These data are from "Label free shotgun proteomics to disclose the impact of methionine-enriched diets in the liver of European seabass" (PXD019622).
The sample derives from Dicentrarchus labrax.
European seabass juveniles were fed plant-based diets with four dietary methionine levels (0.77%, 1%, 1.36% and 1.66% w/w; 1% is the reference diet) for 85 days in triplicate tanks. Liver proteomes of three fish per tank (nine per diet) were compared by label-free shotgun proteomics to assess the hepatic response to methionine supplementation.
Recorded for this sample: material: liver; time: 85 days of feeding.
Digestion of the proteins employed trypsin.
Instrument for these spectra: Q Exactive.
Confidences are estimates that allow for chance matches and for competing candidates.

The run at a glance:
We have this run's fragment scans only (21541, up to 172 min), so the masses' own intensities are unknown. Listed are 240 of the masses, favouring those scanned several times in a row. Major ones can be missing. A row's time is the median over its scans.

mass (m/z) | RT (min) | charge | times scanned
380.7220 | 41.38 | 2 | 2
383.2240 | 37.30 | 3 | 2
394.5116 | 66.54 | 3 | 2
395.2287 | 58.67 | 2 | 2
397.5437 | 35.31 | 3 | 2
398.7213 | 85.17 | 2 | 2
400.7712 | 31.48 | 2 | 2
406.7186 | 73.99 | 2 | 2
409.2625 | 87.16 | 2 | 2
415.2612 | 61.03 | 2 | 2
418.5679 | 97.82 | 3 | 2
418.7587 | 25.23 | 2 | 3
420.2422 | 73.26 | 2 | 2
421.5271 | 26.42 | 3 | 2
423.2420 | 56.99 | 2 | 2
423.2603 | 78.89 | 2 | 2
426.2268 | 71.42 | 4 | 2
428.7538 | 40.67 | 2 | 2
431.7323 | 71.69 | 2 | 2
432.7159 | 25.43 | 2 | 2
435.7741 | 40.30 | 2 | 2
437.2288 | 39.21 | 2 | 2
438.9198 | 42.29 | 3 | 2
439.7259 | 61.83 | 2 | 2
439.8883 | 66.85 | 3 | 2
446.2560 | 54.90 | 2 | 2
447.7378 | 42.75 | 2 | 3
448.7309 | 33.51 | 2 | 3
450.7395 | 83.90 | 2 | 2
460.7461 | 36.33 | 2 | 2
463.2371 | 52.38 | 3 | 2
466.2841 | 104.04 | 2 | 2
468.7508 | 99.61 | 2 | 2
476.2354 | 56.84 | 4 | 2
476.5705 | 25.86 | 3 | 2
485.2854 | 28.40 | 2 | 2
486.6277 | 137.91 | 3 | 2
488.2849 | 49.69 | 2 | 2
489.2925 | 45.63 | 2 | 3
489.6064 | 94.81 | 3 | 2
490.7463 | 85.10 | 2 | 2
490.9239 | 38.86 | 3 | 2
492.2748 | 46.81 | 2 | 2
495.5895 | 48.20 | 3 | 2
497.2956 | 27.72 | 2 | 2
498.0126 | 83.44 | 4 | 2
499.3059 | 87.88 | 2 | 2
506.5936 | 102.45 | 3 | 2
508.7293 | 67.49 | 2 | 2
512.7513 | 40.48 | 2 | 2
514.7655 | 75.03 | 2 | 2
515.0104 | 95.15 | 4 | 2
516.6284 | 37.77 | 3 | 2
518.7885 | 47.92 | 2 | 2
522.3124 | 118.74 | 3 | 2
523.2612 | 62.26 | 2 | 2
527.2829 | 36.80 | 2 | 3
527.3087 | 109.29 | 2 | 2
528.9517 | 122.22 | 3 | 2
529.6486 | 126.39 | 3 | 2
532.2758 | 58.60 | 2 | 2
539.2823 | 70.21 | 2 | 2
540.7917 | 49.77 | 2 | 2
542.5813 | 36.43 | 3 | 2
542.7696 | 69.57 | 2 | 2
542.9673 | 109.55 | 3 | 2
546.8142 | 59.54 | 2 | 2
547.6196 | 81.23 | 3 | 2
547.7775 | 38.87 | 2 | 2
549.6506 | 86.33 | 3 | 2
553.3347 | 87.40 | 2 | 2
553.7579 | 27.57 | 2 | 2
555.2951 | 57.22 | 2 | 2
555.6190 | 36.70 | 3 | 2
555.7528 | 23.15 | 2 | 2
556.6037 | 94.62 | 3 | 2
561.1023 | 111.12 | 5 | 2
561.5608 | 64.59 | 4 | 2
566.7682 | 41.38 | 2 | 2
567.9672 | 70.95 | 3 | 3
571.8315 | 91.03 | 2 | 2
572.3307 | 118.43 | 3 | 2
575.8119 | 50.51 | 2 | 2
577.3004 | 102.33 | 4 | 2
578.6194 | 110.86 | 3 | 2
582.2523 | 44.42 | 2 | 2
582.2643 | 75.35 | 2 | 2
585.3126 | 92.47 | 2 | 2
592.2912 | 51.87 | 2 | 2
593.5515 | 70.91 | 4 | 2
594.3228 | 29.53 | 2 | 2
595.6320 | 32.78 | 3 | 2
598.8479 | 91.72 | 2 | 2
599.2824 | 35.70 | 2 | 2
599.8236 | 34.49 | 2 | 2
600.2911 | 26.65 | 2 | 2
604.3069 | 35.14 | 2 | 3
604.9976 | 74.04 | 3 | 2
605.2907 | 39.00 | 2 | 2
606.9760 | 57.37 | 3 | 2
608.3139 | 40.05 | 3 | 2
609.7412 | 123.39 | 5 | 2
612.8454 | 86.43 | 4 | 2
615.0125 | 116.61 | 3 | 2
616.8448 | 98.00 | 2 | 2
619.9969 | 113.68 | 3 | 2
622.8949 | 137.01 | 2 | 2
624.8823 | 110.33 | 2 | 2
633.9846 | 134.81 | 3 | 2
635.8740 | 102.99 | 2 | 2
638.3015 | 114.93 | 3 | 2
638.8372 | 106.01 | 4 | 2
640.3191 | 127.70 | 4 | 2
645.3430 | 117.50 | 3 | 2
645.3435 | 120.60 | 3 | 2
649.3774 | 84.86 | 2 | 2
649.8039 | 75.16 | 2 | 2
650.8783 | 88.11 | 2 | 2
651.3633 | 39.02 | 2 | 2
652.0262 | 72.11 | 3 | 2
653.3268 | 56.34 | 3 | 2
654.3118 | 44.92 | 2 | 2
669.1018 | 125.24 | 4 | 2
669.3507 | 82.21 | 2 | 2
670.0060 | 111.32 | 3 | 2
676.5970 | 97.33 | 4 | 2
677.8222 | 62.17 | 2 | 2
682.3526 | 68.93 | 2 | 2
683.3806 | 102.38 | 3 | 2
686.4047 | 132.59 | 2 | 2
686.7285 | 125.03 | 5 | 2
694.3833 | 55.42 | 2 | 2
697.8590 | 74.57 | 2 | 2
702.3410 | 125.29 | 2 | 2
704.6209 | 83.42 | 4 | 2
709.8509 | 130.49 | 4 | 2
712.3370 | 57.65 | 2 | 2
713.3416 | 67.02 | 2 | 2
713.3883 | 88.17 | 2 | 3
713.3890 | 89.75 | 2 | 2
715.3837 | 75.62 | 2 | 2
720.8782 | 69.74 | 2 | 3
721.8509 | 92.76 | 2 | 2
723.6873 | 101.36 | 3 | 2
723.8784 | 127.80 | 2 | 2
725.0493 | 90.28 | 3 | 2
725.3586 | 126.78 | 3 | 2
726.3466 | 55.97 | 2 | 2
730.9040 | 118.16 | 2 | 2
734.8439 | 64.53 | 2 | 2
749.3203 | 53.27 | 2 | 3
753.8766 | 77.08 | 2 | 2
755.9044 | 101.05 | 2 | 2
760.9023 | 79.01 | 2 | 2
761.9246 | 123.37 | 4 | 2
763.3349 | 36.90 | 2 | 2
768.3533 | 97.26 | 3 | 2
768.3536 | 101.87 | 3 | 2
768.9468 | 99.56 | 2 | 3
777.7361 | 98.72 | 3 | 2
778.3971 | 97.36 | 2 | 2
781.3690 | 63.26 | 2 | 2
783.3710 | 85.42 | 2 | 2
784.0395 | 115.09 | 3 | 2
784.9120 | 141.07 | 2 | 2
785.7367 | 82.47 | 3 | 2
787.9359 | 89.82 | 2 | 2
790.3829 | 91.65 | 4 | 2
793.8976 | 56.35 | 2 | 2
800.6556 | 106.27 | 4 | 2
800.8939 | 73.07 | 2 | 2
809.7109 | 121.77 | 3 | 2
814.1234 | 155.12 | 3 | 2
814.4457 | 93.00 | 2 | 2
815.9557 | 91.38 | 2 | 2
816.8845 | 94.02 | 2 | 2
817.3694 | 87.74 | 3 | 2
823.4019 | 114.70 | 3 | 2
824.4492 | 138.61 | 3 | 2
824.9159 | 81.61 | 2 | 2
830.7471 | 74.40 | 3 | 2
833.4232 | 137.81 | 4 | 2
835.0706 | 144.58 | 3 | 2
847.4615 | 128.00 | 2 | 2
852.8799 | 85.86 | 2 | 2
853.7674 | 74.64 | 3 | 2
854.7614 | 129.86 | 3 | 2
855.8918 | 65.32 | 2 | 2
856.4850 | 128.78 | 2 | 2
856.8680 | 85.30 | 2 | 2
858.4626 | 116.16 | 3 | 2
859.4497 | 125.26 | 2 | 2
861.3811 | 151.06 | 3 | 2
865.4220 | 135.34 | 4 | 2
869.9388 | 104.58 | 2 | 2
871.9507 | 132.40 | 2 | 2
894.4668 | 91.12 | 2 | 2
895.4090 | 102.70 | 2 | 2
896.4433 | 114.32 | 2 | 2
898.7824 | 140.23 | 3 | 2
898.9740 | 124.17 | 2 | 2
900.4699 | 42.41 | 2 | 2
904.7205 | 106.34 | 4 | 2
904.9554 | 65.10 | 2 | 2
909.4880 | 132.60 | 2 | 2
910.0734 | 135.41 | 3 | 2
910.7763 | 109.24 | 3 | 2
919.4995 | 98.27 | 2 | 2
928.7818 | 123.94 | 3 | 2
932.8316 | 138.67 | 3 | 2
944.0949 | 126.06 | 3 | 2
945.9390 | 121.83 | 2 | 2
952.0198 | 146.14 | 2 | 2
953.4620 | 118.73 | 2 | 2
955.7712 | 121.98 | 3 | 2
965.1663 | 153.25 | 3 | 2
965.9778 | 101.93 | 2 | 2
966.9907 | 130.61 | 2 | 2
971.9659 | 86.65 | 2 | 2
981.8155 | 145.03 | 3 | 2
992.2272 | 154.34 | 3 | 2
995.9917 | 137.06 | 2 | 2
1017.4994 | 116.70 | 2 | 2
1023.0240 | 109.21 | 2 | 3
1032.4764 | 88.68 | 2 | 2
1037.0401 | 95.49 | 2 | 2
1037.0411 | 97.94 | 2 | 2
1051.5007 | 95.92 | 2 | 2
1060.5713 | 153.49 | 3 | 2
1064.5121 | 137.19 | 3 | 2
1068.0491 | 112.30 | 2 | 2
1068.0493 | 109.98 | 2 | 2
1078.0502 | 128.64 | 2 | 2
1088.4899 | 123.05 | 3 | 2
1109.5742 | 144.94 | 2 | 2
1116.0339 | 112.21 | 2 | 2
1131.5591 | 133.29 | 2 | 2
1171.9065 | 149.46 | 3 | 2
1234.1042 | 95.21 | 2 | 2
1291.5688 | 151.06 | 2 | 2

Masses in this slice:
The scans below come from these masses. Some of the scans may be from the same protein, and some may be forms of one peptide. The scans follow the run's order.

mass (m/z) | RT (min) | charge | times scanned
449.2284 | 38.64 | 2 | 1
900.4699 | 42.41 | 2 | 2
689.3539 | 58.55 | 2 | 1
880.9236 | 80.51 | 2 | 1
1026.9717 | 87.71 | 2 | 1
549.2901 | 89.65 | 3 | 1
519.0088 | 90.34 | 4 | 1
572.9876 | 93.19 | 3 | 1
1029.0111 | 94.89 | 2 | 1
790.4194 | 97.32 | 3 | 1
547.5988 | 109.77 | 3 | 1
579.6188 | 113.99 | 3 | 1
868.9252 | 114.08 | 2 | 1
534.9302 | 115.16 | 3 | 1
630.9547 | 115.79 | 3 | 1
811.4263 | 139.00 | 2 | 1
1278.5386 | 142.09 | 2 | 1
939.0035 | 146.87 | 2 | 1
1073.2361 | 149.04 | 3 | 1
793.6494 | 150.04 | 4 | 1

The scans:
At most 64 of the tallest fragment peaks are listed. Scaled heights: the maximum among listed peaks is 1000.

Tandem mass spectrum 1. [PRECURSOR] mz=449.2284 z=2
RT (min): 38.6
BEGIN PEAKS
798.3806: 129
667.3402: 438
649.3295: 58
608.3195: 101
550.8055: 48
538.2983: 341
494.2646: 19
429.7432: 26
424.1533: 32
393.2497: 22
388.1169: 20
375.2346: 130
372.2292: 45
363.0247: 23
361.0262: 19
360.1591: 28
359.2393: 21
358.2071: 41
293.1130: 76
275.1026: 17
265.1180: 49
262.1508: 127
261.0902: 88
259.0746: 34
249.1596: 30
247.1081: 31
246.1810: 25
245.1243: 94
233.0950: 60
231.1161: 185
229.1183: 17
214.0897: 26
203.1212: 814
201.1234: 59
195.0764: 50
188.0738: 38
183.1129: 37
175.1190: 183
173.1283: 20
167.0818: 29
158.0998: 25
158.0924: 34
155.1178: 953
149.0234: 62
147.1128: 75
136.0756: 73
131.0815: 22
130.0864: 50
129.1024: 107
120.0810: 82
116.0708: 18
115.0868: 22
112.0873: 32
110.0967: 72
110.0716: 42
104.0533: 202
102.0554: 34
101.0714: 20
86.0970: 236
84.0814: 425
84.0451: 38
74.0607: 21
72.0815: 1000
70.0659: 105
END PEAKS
Fragment assignments:
- y1, 175.12
- y2, 262.15
- y3, 375.23
- y4, 538.30
- y5, 667.34
- y6, 798.38
- b2, 231.12
- b3, 360.16
- y1-NH3, 158.09
- y2-NH3, 245.12
- y3-NH3, 358.21
- y5-H2O, 649.33
- a2, 203.12
- IS-CO internal, 173.13
- IS-H2O internal, 183.11
- IS internal, 201.12
- ME-CO internal, 233.10
- ME internal, 261.09
- EY-CO internal, 265.12
- EY-H2O internal, 275.10
- EY internal, 293.11
- MEY internal, 424.15
- immonium V, 72.08
- immonium E-H2O, 84.05
- immonium L/I, 86.10
- immonium E, 102.06
- immonium M, 104.05
- immonium R-NH3, 112.09
- immonium Y, 136.08
Possible identities: {"VMEYISR": 0.99}
From: Clathrin heavy chain (cltca, A0A8P4G7Q3)

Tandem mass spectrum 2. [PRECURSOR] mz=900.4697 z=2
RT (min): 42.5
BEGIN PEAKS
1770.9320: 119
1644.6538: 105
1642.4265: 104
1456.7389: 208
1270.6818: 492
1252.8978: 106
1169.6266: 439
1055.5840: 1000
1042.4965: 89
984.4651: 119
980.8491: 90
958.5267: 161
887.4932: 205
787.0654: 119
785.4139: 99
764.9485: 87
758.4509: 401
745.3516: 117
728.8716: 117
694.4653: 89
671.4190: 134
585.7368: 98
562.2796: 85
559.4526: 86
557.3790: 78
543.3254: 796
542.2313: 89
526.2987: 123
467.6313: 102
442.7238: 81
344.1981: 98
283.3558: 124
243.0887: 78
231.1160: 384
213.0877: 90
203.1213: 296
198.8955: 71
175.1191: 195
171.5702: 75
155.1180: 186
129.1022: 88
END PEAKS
Fragment assignments:
- y1, 175.12
- y5, 543.33
- y6, 671.42
- y7, 758.45
- y8, 887.49
- y9, 958.53
- y10, 1055.58
- y11, 1169.63
- y12, 1270.68
- y14, 1456.74
- y14²⁺, 728.87
- y15²⁺, 785.41
- b2, 231.12
- b3, 344.20
- b7, 745.35
- y5-NH3, 526.30
- a2, 203.12
Possible identities: {"VMLGETNPAESKPGTIR": 0.99}
From: Nucleoside diphosphate kinase (LOC127372923, A0A8C4GH80)

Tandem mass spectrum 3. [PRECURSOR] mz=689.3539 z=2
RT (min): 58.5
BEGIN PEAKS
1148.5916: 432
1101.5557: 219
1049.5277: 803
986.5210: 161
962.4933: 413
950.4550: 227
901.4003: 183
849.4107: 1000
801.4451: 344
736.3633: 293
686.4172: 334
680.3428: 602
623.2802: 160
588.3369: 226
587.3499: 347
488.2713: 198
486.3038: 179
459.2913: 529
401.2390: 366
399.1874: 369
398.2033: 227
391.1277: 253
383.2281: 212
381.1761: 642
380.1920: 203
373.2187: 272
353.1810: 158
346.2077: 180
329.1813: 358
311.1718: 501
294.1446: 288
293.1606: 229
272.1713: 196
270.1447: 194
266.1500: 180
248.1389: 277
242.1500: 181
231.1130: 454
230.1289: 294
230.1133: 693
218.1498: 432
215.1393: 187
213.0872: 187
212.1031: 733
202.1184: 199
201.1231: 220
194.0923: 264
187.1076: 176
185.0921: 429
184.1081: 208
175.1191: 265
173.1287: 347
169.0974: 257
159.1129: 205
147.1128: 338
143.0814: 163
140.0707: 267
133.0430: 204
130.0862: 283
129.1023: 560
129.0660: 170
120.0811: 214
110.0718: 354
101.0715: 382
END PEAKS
Fragment assignments:
- y1, 147.11
- y2, 218.15
- y3, 346.21
- y4, 459.29
- y5, 588.34
- y7, 849.41
- y8, 962.49
- y9, 1049.53
- y10, 1148.59
- b2, 230.11
- b3, 329.18
- y1-H2O, 129.10
- y1-NH3, 130.09
- y2-NH3, 201.12
- b2-H2O, 212.10
- b2-NH3, 213.09
- b3-H2O, 311.17
- b4-H2O, 398.20
- b4-NH3, 399.19
- b8-H2O, 901.40
- a1, 101.07
- a2, 202.12
- prec-H2O²⁺, 680.34
- VS-CO internal, 159.11
- VS-H2O internal, 169.10
- VS internal, 187.11
- LQ internal, 242.15
- C[+57.0215]TE internal, 391.13
- TVSL internal, 401.24
- immonium C(cam), 133.04
Possible identities: {"QTVSLC[+57.0215]TELQAK": 0.99}
From: Coiled-coil-helix-coiled-coil-helix domain containing 6b (A0A8C4DQD6)

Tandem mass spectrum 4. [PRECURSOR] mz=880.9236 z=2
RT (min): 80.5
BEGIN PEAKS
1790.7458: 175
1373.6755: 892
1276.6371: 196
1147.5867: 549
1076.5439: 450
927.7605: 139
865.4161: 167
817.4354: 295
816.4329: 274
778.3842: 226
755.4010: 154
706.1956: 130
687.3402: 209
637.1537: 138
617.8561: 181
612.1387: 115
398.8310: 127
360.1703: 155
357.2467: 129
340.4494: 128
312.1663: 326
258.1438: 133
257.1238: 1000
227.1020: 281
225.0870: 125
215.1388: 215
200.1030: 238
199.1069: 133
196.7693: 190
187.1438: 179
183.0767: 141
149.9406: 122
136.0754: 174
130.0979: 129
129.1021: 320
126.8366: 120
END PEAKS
Fragment assignments:
- y7, 778.38
- y11, 1076.54
- y12, 1147.59
- y13, 1276.64
- y14, 1373.68
- y14²⁺, 687.34
- b2, 200.10
- b3, 257.12
- b2-NH3, 183.08
- PE-CO internal, 199.11
- PE internal, 227.10
Possible identities: {"AQGMPEAGGALAEGFQAR": 0.90}
From: Dynamin-type G domain-containing protein (A0A8C4FBS8)

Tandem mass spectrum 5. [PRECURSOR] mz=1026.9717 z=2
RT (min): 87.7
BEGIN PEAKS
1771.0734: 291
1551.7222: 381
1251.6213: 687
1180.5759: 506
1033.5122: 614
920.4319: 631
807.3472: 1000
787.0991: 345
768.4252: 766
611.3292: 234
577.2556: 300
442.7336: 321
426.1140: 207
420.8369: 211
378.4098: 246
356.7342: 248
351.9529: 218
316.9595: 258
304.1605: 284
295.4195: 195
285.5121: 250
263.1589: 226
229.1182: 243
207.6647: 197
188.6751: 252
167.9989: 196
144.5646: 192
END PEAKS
Fragment assignments:
- y2, 304.16
- y5, 577.26
- y7, 807.35
- y8, 920.43
- y9, 1033.51
- y10, 1180.58
- y11, 1251.62
- y14, 1551.72
- b2, 229.12
Possible identities: {"VEGTDGNEAFLLTEGSEER": 0.99}
From: Dynamin-type G domain-containing protein (A0A8C4FBS8)

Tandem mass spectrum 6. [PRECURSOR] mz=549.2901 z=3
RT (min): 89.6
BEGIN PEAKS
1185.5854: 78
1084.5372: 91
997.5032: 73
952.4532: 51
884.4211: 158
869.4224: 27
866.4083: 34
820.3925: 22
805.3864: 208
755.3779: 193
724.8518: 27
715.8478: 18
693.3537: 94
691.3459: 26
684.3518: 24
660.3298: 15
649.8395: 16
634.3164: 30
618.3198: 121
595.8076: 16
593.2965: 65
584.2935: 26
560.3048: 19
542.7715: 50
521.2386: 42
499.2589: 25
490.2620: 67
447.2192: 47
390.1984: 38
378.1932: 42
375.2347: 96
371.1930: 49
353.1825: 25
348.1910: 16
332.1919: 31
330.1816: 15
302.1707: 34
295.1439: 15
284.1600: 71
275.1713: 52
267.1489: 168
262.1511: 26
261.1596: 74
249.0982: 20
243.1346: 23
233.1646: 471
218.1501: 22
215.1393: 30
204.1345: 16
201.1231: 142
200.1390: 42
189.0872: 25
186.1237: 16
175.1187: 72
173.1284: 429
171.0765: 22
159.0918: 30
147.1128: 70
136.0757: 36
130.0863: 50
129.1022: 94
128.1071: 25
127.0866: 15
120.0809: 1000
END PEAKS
Fragment assignments:
- y1, 175.12
- y2, 262.15
- y3, 375.23
- y4, 490.26
- y5, 618.32
- y6, 755.38
- y6²⁺, 378.19
- y7, 884.42
- y8, 997.50
- y8²⁺, 499.26
- y9, 1084.54
- y9²⁺, 542.77
- y10, 1185.59
- y10²⁺, 593.30
- y11²⁺, 649.84
- y12²⁺, 693.35
- b2, 261.16
- b3, 348.19
- y7-H2O, 866.41
- y10-H2O²⁺, 584.29
- b3-H2O, 330.18
- b12-NH3²⁺, 684.35
- a2, 233.16
- TS-H2O internal, 171.08
- IS-CO internal, 173.13
- TS internal, 189.09
- IS internal, 201.12
- LT internal, 215.14
- LE internal, 243.13
- SLT-H2O internal, 284.16
- SLT internal, 302.17
- immonium F, 120.08
Possible identities: {"FISLTSLEHQDLSR": 0.99}
From: Translation initiation factor eIF2B subunit alpha (A0A8C4F2H7)

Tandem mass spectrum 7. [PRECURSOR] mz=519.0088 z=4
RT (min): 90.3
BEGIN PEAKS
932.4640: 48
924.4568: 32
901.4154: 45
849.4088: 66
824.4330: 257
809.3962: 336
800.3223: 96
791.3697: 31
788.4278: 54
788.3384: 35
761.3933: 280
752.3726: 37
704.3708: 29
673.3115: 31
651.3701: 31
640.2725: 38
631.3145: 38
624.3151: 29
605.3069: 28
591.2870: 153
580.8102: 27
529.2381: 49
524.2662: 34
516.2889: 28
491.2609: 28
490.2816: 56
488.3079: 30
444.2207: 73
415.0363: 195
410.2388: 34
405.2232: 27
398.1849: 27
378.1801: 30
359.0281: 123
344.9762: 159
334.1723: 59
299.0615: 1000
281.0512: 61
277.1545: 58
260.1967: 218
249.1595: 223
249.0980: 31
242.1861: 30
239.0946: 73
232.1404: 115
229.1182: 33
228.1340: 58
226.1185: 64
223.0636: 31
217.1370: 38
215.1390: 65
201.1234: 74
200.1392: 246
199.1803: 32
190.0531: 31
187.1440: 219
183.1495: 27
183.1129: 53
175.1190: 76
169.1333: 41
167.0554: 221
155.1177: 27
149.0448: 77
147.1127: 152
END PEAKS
Fragment assignments:
- y1, 147.11
- y2, 260.20
- y4, 488.31
- y5, 651.37
- y6, 788.43
- y8²⁺, 524.27
- y9²⁺, 580.81
- b3, 398.18
- b7, 800.32
- b13³⁺, 529.24
- y2-H2O, 242.19
- b4-CH4SO, 405.22
- b8-CH4SO, 849.41
Possible identities: {"M[+15.9949]LHASEDLLMQHYIDLK": 0.90}
From: Nucleoside diphosphate kinase (LOC127372923, A0A8C4GH80)

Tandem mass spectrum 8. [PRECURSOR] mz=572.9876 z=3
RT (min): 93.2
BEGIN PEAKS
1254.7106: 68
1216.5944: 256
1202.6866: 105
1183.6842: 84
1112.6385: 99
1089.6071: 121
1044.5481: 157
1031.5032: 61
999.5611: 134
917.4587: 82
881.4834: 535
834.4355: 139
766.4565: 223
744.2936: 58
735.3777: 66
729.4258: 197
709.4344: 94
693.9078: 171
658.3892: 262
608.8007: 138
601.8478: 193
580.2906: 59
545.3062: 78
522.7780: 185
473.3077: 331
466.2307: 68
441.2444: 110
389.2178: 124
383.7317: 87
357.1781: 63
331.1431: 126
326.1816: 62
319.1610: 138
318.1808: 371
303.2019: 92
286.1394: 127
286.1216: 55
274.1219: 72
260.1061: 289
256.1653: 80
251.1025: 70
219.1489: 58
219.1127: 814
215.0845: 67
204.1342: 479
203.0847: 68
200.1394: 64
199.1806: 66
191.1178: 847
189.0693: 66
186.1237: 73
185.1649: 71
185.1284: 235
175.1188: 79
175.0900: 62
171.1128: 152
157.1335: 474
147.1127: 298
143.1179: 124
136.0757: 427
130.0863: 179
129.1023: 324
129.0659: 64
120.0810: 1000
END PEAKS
Fragment assignments:
- y1, 147.11
- y2, 204.13
- y3, 319.16
- y4, 466.23
- y8, 834.44
- y10, 1089.61
- y10²⁺, 545.31
- y11, 1202.69
- y11²⁺, 601.85
- y12²⁺, 658.39
- y13²⁺, 693.91
- y14²⁺, 729.43
- b2, 129.07
- b3, 260.11
- b4, 331.14
- y1-H2O, 129.10
- y1-NH3, 130.09
- y2-H2O, 186.12
- AAI internal, 256.17
- MAA internal, 274.12
- immonium F, 120.08
Possible identities: {"AGMAAIIVRPGLTFDGK": 0.99}
From: long-chain-fatty-acid--CoA ligase (A0A8P4GLC7)

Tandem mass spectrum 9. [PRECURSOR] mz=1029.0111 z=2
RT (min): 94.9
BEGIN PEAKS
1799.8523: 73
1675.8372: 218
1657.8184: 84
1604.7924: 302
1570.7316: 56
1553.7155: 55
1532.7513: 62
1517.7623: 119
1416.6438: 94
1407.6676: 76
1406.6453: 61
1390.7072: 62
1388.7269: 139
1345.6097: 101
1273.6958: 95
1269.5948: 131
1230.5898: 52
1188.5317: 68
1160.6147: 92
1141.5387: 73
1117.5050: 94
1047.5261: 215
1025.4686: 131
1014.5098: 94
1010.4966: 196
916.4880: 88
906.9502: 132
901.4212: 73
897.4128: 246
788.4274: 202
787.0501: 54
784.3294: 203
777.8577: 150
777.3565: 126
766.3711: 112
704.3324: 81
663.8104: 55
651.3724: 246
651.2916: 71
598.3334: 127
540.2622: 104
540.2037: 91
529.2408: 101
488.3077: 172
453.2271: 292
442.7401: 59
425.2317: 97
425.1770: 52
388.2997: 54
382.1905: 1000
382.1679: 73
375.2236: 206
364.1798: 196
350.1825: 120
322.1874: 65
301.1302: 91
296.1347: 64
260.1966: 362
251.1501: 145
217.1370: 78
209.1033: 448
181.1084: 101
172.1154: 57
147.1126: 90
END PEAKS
Relative to scan 7, this peptide measures about 16.00 Da lighter. Recurring here: that scan's y1, y2, y4, y5 and y6. Shifted by that mass: that scan's b3 to 382.19, b7 to 784.33.
Fragment assignments:
- y1, 147.11
- y2, 260.20
- y3, 375.22
- y4, 488.31
- y5, 651.37
- y6, 788.43
- y7, 916.49
- y8, 1047.53
- y9, 1160.61
- y10, 1273.70
- y11, 1388.73
- y12, 1517.76
- y13, 1604.79
- y14, 1675.84
- y15²⁺, 906.95
- b3, 382.19
- b4, 453.23
- b5, 540.26
- b7, 784.33
- b8, 897.41
- b9, 1010.50
- b10, 1141.54
- b11, 1269.59
- b12, 1406.65
- y14-H2O, 1657.82
- b3-H2O, 364.18
- b6-H2O, 651.29
- a2, 217.14
- a4, 425.23
- HA-CO internal, 181.11
- HA internal, 209.10
- LH internal, 251.15
- HAS internal, 296.13
- HY internal, 301.13
- LHA internal, 322.19
- HASE internal, 425.18
- HYID internal, 529.24
Possible identities: {"MLHASEDLLMQHYIDLK": 0.99}
From: Nucleoside diphosphate kinase (LOC127372923, A0A8C4GH80)

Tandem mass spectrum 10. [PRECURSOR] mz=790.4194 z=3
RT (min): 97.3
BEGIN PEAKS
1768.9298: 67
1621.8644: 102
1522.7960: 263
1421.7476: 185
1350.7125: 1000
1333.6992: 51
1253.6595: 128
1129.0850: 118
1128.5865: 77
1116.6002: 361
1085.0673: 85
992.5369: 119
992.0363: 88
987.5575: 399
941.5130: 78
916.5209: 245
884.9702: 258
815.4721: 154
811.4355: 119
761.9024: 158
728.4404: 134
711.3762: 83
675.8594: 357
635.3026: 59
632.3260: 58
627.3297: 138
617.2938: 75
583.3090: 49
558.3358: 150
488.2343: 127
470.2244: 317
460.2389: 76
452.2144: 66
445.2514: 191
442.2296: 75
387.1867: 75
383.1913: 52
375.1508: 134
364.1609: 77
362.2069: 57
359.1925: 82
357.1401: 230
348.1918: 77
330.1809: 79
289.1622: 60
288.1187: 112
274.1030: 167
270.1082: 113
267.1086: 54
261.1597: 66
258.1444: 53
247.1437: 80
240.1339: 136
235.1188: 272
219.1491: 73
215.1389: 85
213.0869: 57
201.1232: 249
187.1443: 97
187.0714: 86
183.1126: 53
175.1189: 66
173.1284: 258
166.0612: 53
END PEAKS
Fragment assignments:
- y1, 175.12
- y2, 289.16
- y4, 445.25
- y5, 558.34
- y7, 728.44
- y8, 815.47
- y9, 916.52
- y10, 987.56
- y13, 1350.71
- y13²⁺, 675.86
- y14, 1421.75
- y14²⁺, 711.38
- y15, 1522.80
- y15²⁺, 761.90
- y16, 1621.86
- y16²⁺, 811.44
- y17, 1768.93
- y17²⁺, 884.97
- y18²⁺, 941.51
- y19²⁺, 992.04
- y21²⁺, 1085.07
- y22²⁺, 1128.59
- b2, 201.12
- b3, 258.14
- b4, 387.19
- b5, 488.23
- b11, 1116.60
- b12, 1253.66
- b12²⁺, 627.33
- b2-H2O, 183.11
- b3-H2O, 240.13
- b5-H2O, 470.22
- b6-H2O, 583.31
- a2, 173.13
- a4, 359.19
- a5, 460.24
- GE internal, 187.07
- TI-CO internal, 187.14
- TI internal, 215.14
- FV-CO internal, 219.15
- PH internal, 235.12
- FV internal, 247.14
- IF internal, 261.16
- HE internal, 267.11
- GET-H2O internal, 270.11
- SGE internal, 274.10
- GET internal, 288.12
- FVT-H2O internal, 330.18
- FVT internal, 348.19
- TIF internal, 362.21
- PHE internal, 364.16
- SGET internal, 375.15
- y19²⁺ isotope, 992.54
- y22²⁺ isotope, 1129.09
Possible identities: {"ISGETIFVTAPHEATSGIIGVNR": 0.99}
From: Clathrin heavy chain (cltca, A0A8P4G7Q3)

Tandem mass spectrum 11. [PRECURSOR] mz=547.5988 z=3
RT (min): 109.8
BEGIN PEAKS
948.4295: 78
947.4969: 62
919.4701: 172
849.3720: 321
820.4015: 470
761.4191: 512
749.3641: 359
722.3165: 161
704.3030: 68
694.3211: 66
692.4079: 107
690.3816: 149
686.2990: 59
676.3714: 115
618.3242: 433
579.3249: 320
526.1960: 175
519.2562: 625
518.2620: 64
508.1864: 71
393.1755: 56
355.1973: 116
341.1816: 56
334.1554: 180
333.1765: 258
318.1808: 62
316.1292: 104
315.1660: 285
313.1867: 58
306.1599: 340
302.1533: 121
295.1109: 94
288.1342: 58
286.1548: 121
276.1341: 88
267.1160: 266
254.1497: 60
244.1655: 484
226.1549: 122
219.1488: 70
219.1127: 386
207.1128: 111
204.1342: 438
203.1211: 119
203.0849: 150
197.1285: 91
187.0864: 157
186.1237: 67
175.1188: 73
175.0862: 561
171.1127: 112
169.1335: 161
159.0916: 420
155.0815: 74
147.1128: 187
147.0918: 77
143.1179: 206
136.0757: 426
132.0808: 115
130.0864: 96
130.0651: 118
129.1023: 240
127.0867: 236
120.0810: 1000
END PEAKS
Fragment assignments:
- y1, 147.11
- y2, 204.13
- y3, 333.18
- y4, 519.26
- y5, 618.32
- y6, 749.36
- y7, 820.40
- y8, 919.47
- b2, 295.11
- b5, 526.20
- b7, 722.32
- y1-H2O, 129.10
- y1-NH3, 130.09
- y2-H2O, 186.12
- y3-H2O, 315.17
- b5-H2O, 508.19
- b7-H2O, 704.30
- a2, 267.12
- a7, 694.32
- GPV internal, 254.15
- VAM internal, 302.15
- SGPV internal, 341.18
- immonium Y, 136.08
- immonium W, 159.09
Possible identities: {"YMSSGPVVAMVWEGK": 0.99}
From: Nucleoside diphosphate kinase (LOC127372923, A0A8C4GH80)

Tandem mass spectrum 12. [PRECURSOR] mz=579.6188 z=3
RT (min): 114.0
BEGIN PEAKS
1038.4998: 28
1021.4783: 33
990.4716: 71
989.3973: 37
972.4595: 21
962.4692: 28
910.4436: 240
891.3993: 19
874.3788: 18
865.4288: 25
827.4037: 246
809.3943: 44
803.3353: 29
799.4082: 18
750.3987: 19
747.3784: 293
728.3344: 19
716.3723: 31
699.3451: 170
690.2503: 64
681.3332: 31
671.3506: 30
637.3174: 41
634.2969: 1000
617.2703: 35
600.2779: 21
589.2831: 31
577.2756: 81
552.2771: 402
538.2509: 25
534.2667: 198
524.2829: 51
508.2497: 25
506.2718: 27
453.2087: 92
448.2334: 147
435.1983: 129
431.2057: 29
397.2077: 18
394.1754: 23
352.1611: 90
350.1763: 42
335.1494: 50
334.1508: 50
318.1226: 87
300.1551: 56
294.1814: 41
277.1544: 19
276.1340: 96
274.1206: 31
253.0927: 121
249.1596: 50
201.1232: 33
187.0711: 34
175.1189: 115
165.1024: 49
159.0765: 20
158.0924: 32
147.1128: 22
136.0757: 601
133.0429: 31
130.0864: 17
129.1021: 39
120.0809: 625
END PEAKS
Fragment assignments:
- y1, 175.12
- y2, 335.15
- y3, 448.23
- y4, 577.28
- y5, 634.30
- y6, 747.38
- y7, 910.44
- y8, 1038.50
- b2, 253.09
- b3, 352.16
- b4, 453.21
- b5, 552.28
- b6, 699.35
- b6²⁺, 350.18
- b7, 827.40
- b8, 990.47
- y1-NH3, 158.09
- y2-NH3, 318.12
- y3-NH3, 431.21
- y5-NH3, 617.27
- y8-NH3, 1021.48
- b3-H2O, 334.15
- b4-H2O, 435.20
- b5-H2O, 534.27
- b6-H2O, 681.33
- b7-H2O, 809.39
- b8-H2O, 972.46
- a5, 524.28
- a6, 671.35
- a7, 799.41
- a8, 962.47
- GE-CO internal, 159.08
- GE internal, 187.07
- VT internal, 201.12
- YI-CO internal, 249.16
- LC[+57.0215] internal, 274.12
- FQ internal, 276.13
- YI internal, 277.15
- IGE internal, 300.16
- immonium F, 120.08
- immonium C(cam), 133.04
- immonium Y, 136.08
Possible identities: {"HDVTVFQYIGELC[+57.0215]R": 0.99}
From: long-chain-fatty-acid--CoA ligase (A0A8P4GLC7)

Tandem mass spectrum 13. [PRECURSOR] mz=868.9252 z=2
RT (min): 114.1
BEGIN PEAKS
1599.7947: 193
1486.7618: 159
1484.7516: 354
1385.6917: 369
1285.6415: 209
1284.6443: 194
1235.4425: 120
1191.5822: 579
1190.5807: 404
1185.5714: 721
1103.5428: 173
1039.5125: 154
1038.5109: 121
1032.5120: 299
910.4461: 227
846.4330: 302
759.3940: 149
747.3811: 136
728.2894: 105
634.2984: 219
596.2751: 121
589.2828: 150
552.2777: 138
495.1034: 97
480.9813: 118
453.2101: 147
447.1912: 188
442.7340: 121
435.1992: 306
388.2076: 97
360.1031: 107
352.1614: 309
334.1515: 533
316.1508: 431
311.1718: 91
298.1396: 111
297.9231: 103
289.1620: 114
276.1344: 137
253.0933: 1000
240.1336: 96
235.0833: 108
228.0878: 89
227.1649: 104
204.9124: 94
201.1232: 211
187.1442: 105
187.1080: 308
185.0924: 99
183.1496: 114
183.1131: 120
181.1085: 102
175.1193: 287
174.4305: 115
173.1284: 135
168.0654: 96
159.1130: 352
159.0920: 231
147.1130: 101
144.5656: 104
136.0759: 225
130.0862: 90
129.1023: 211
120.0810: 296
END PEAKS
Same neutral mass as scan 12, in a different charge state and at about the same time. The peaks in common include that scan's b3, b4, b5, y1, y5, y6, y7 and y8.
Fragment assignments:
- y1, 175.12
- y5, 634.30
- y6, 747.38
- y7, 910.45
- y8, 1038.51
- y9, 1185.57
- y10, 1284.64
- y11, 1385.69
- y12, 1484.75
- y13, 1599.79
- b2, 253.09
- b3, 352.16
- b4, 453.21
- b5, 552.28
- b9, 1103.54
- b2-H2O, 235.08
- b3-H2O, 334.15
- b4-H2O, 435.20
- VT-CO internal, 173.13
- VT-H2O internal, 183.11
- VT internal, 201.12
- FQ internal, 276.13
- DVT-H2O internal, 298.14
- DVT internal, 316.15
- immonium F, 120.08
- immonium Y, 136.08
- y8 isotope, 1039.51
- y10 isotope, 1285.64
Possible identities: {"HDVTVFQYIGELC[+57.0215]R": 0.99}
From: long-chain-fatty-acid--CoA ligase (A0A8P4GLC7)

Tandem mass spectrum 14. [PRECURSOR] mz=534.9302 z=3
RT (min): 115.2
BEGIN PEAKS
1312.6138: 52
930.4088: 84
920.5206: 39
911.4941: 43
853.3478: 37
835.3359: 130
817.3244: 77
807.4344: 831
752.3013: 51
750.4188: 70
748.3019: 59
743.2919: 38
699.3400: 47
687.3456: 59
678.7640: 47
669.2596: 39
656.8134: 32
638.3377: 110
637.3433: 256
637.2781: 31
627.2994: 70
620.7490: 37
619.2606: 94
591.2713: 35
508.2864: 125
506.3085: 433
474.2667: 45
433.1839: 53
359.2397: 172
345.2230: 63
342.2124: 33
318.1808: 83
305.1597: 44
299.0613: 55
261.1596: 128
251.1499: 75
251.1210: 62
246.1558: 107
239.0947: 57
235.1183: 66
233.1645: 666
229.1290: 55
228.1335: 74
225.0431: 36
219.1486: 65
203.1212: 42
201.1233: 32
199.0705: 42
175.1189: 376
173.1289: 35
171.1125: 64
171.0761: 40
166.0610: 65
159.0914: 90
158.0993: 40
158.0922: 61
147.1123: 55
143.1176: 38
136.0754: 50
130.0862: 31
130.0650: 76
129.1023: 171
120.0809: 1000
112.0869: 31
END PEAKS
Fragment assignments:
- y1, 175.12
- y2, 246.16
- y3, 359.24
- y4, 506.31
- y5, 637.34
- b5, 637.28
- b7, 853.35
- y1-NH3, 158.09
- y2-NH3, 229.13
- y3-NH3, 342.21
- b2-H2O, 199.07
- b4-H2O, 433.18
- b5-H2O, 619.26
- b6-H2O, 748.30
- b7-H2O, 835.34
- SL-CO internal, 173.13
- SL internal, 201.12
- FL-CO internal, 233.16
- PH internal, 235.12
- FL internal, 261.16
- immonium R-NH3, 112.09
- immonium F, 120.08
- immonium W, 159.09
Possible identities: {"ESPHWESLMFLAR": 0.99}
From: GMP synthase [glutamine-hydrolyzing] (gmps, A0A8P4JWJ9)

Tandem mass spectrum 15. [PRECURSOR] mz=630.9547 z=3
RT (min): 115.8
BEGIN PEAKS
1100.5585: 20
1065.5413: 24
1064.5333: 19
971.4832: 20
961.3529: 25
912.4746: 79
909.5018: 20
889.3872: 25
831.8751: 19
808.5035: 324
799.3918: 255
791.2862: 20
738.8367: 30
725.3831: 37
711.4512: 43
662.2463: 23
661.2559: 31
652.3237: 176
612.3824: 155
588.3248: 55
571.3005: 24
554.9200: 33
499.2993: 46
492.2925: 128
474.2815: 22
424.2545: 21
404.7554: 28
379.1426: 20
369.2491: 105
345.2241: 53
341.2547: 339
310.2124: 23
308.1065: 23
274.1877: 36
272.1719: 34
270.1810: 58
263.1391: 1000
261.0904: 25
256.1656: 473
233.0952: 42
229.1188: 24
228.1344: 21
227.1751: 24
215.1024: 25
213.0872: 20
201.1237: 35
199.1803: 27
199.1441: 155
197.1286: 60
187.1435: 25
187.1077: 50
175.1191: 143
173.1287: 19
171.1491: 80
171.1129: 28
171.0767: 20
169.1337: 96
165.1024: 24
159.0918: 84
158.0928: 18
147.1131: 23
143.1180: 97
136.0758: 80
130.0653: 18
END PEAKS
Fragment assignments:
- y1, 175.12
- y2, 274.19
- y3, 345.22
- y4, 492.29
- y5, 652.32
- y6, 799.39
- y7, 912.47
- y9, 1100.56
- b2, 261.09
- b6, 662.25
- b7, 791.29
- y1-NH3, 158.09
- y4-H2O, 474.28
- b9-H2O, 961.35
- a2, 233.10
- C[+57.0215]FA internal, 379.14
Possible identities: {"MEGNTEESTLFC[+57.0215]FAVR": 0.90}
From: Clathrin heavy chain (cltca, A0A8P4G7Q3)

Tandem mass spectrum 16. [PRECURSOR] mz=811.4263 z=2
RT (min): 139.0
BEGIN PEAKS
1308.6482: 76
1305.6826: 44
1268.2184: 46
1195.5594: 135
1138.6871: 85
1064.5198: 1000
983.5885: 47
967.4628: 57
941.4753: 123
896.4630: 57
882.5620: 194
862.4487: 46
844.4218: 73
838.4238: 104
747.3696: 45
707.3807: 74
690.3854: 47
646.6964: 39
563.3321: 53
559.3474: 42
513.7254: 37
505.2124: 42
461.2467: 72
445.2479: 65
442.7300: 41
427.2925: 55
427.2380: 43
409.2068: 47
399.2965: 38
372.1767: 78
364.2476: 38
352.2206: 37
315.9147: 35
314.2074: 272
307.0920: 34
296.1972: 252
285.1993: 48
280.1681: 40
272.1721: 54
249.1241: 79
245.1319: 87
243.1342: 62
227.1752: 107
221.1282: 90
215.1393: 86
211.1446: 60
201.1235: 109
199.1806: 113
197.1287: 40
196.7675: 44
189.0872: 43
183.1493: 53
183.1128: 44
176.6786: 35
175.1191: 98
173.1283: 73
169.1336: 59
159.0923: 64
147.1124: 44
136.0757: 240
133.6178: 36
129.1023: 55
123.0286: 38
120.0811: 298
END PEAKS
Fragment assignments:
- y1, 175.12
- y5, 461.25
- y7, 707.38
- y8, 838.42
- y9, 967.46
- y10, 1064.52
- y11, 1195.56
- y12, 1308.65
- b2, 201.12
- b3, 314.21
- b4, 427.29
- b2-H2O, 183.11
- b3-H2O, 296.20
- a2, 173.13
- a4, 399.30
- LL-CO internal, 199.18
- LL internal, 227.18
- LM internal, 245.13
- SLLM internal, 445.25
- PEMF internal, 505.21
- immonium F, 120.08
Possible identities: {"ISLLMPEMFVAGSAR": 0.99}
From: Alpha-2-macroglobulin (LOC127362918, A0A8P4G962)

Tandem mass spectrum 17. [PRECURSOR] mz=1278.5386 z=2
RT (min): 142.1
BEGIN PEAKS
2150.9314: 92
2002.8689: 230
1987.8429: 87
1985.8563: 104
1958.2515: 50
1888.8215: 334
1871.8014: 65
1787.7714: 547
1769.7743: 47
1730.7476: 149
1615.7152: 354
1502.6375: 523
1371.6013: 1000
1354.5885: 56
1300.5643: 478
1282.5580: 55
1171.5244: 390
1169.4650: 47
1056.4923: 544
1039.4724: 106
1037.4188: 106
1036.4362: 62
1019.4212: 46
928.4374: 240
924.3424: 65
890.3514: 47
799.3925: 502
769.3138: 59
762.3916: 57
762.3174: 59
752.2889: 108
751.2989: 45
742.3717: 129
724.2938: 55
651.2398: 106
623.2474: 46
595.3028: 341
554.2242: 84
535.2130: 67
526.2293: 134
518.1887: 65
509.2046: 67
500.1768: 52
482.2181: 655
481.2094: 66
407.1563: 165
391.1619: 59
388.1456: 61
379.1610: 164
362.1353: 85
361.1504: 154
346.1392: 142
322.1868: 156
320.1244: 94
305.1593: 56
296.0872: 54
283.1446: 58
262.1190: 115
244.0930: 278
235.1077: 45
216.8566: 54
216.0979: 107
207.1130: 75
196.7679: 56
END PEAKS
Fragment assignments:
- y2, 322.19
- y3, 482.22
- y4, 595.30
- y5, 742.37
- y6, 799.39
- y7, 928.44
- y8, 1056.49
- y9, 1171.52
- y10, 1300.56
- y11, 1371.60
- y12, 1502.64
- y13, 1615.72
- y14, 1730.75
- y15, 1787.77
- y16, 1888.82
- y17, 2002.87
- b3, 244.09
- b4, 407.16
- b5, 554.22
- b7, 769.31
- y2-NH3, 305.16
- y8-NH3, 1039.47
- y10-H2O, 1282.56
- y15-H2O, 1769.77
- y16-NH3, 1871.80
- b6-NH3, 651.24
- b7-H2O, 751.30
- b7-NH3, 752.29
- b9-NH3, 924.34
- b10-H2O, 1036.44
- b10-NH3, 1037.42
- a3, 216.10
- a4, 379.16
- a5, 526.23
- AY-CO internal, 207.11
- AY internal, 235.11
- FN internal, 262.12
- NTGD internal, 388.15
Possible identities: {"GDAYFNTGDLMAEDQEGFIC[+57.0215]FR": 0.99}
From: long-chain-fatty-acid--CoA ligase (A0A8P4GLC7)

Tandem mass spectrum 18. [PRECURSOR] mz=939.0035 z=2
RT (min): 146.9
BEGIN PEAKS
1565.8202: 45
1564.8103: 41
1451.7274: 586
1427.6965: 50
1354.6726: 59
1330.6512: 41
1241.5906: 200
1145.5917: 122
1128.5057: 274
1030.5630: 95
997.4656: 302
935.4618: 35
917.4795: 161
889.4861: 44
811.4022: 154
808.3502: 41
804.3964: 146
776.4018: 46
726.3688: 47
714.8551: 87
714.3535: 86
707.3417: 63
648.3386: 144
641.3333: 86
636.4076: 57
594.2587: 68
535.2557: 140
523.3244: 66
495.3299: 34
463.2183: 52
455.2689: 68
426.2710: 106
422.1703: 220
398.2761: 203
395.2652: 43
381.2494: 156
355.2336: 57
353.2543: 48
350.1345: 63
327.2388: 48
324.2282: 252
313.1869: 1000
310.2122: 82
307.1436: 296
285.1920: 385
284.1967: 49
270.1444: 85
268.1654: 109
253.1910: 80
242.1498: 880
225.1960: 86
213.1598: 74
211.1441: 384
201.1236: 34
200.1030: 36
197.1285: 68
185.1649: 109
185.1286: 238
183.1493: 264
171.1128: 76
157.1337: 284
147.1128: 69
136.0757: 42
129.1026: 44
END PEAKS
Fragment assignments:
- y1, 147.11
- y2, 307.14
- y3, 422.17
- y4, 535.26
- y5, 648.34
- y6, 811.40
- y8, 997.47
- y9, 1128.51
- y10, 1241.59
- y11, 1354.67
- y12, 1451.73
- y12²⁺, 726.37
- y13, 1564.81
- b2, 185.13
- b3, 242.15
- b4, 313.19
- b5, 426.27
- b6, 523.32
- b7, 636.41
- y1-H2O, 129.10
- a2, 157.13
- a4, 285.19
- a5, 398.28
- a6, 495.33
- IG internal, 171.11
- LP-CO internal, 183.15
- LP internal, 211.14
- LPL internal, 324.23
- GEY internal, 350.13
- IGAL internal, 355.23
- ALPL internal, 395.27
- PLLM internal, 455.27
- GEYL internal, 463.22
- PLLMGE internal, 641.33
- immonium Y, 136.08
- y13 isotope, 1565.82
Possible identities: {"AIGALPLLMGEYLIDC[+57.0215]K": 0.99}
From: Peptidase A1 domain-containing protein (napsa, A0A8C4DUY8)

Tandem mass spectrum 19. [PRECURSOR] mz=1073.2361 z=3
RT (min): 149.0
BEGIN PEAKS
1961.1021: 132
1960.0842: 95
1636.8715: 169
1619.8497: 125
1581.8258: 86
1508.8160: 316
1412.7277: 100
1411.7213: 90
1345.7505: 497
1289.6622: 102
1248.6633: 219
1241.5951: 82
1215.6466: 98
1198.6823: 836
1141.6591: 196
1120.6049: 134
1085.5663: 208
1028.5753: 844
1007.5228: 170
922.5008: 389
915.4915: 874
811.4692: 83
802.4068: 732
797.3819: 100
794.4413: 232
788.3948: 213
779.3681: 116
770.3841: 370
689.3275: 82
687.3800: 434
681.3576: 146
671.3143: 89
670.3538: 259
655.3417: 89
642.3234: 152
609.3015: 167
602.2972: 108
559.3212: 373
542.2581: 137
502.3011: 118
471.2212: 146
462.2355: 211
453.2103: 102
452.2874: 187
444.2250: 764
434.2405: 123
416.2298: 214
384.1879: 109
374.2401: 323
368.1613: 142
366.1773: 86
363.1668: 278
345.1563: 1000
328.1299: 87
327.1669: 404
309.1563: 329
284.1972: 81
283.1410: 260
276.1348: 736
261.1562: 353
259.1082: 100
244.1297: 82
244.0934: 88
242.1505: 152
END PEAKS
Fragment assignments:
- y2, 261.16
- y3, 374.24
- y4, 502.30
- y5, 559.32
- y6, 687.38
- y7, 802.41
- y8, 915.49
- y9, 1028.58
- y10, 1141.66
- y11, 1198.68
- y12, 1345.75
- y13, 1508.82
- y14, 1636.87
- y17, 1960.08
- y22²⁺, 1215.65
- b2, 276.13
- b3, 363.17
- b4, 462.24
- b7, 788.39
- b15, 1581.83
- y2-NH3, 244.13
- y6-NH3, 670.35
- y14-NH3, 1619.85
- b2-NH3, 259.11
- b3-H2O, 345.16
- b4-H2O, 444.23
- b5-NH3, 542.26
- b6-H2O, 642.32
- b7-H2O, 770.38
- a4, 434.24
- LQ internal, 242.15
- DQ internal, 244.09
- QPG internal, 283.14
- GIL internal, 284.20
- PTQ-H2O internal, 309.16
- PTQ internal, 327.17
- YFG internal, 368.16
- TQPG internal, 384.19
- PLLQ internal, 452.29
- PGQTS internal, 471.22
- PTQPGQ internal, 609.30
- y17 isotope, 1961.10
Possible identities: {"FQSVPTQPGQTSPLLQYFGILLDQGQLNK": 0.99}
From: Clathrin heavy chain (cltca, A0A8P4G7Q3)

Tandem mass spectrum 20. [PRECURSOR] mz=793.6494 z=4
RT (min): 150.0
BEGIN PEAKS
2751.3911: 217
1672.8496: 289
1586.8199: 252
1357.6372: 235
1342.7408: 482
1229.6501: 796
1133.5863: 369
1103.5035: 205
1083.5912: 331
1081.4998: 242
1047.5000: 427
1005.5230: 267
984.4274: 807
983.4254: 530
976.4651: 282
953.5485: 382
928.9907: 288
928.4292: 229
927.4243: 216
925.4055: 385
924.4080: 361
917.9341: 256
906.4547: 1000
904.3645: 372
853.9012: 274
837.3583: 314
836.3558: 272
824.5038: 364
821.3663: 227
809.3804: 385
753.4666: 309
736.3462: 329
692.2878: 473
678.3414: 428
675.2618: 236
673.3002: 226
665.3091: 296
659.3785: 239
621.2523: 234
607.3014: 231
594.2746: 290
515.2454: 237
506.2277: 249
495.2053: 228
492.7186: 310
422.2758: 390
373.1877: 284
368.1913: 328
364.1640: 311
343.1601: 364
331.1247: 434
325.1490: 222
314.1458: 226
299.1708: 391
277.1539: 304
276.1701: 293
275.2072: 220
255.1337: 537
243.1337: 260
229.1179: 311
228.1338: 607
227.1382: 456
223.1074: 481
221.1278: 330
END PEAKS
Fragment assignments:
- y2, 275.21
- y3, 422.28
- y6, 753.47
- y7, 824.50
- y8, 953.55
- y10, 1229.65
- y11, 1342.74
- y14, 1672.85
- y16²⁺, 928.99
- b2, 229.12
- b3, 343.16
- b4, 506.23
- b5, 621.25
- b6, 692.29
- b8, 904.36
- b3-H2O, 325.15
- b6-NH3, 675.26
- IAN internal, 299.17
- SNE internal, 331.12
Possible identities: {"LDNYDAPDIANIAISNELFEEAFAIFKK": 0.99}
From: Clathrin heavy chain (cltca, A0A8P4G7Q3)

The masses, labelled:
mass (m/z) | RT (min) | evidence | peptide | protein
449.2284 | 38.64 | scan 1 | VMEYISR | cltca
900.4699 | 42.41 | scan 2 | VMLGETNPAESKPGTIR | Nucleoside diphosphate kinase (A0A8C4GH80)
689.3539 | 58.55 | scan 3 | QTVSLC[+57.0215]TELQAK | Coiled-coil-helix-coiled-coil-helix domain containing 6b (A0A8C4DQD6)
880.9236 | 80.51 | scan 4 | AQGMPEAGGALAEGFQAR | Dynamin-type G domain-containing protein (A0A8C4FBS8)
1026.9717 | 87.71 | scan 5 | VEGTDGNEAFLLTEGSEER | Dynamin-type G domain-containing protein (A0A8C4FBS8)
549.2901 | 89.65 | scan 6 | FISLTSLEHQDLSR | Translation initiation factor eIF2B subunit alpha (A0A8C4F2H7)
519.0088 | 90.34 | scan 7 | M[+15.9949]LHASEDLLMQHYIDLK | Nucleoside diphosphate kinase (A0A8C4GH80)
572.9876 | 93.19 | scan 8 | AGMAAIIVRPGLTFDGK | long-chain-fatty-acid--CoA ligase (A0A8P4GLC7)
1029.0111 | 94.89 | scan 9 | MLHASEDLLMQHYIDLK | Nucleoside diphosphate kinase (A0A8C4GH80)
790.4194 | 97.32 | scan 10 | ISGETIFVTAPHEATSGIIGVNR | cltca
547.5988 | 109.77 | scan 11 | YMSSGPVVAMVWEGK | Nucleoside diphosphate kinase (A0A8C4GH80)
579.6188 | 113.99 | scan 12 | HDVTVFQYIGELC[+57.0215]R | long-chain-fatty-acid--CoA ligase (A0A8P4GLC7)
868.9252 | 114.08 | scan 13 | HDVTVFQYIGELC[+57.0215]R | long-chain-fatty-acid--CoA ligase (A0A8P4GLC7)
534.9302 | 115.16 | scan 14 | ESPHWESLMFLAR | gmps
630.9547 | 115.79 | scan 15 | MEGNTEESTLFC[+57.0215]FAVR | cltca
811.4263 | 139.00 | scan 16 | ISLLMPEMFVAGSAR | Alpha-2-macroglobulin (A0A8P4G962)
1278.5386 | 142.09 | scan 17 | GDAYFNTGDLMAEDQEGFIC[+57.0215]FR | long-chain-fatty-acid--CoA ligase (A0A8P4GLC7)
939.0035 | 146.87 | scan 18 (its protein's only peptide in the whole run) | AIGALPLLMGEYLIDC[+57.0215]K | napsa (rests on one peptide)
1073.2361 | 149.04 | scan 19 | FQSVPTQPGQTSPLLQYFGILLDQGQLNK | cltca
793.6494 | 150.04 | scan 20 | LDNYDAPDIANIAISNELFEEAFAIFKK | cltca

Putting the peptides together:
- Scans 1, 10, 15, 19 and 20: 5 peptides of Clathrin heavy chain (cltca, A0A8P4G7Q3). These scans cover residues 206-221, 298-320, 401-429 and 1040-1074 of its 1685 residues.
- Scans 2, 7, 9 and 11: 3 peptides of Nucleoside diphosphate kinase (LOC127372923, A0A8C4GH80). These scans cover residues 41-57, 68-82 and 90-106 of its 152 residues.
- Scans 4 and 5: 2 peptides of Dynamin-type G domain-containing protein (A0A8C4FBS8). These scans cover residues 137-155 and 318-335 of its 788 residues.
- Scans 8, 12, 13 and 17: 3 peptides of long-chain-fatty-acid--CoA ligase (A0A8P4GLC7). These scans cover residues 320-333, 466-487 and 533-549 of its 629 residues.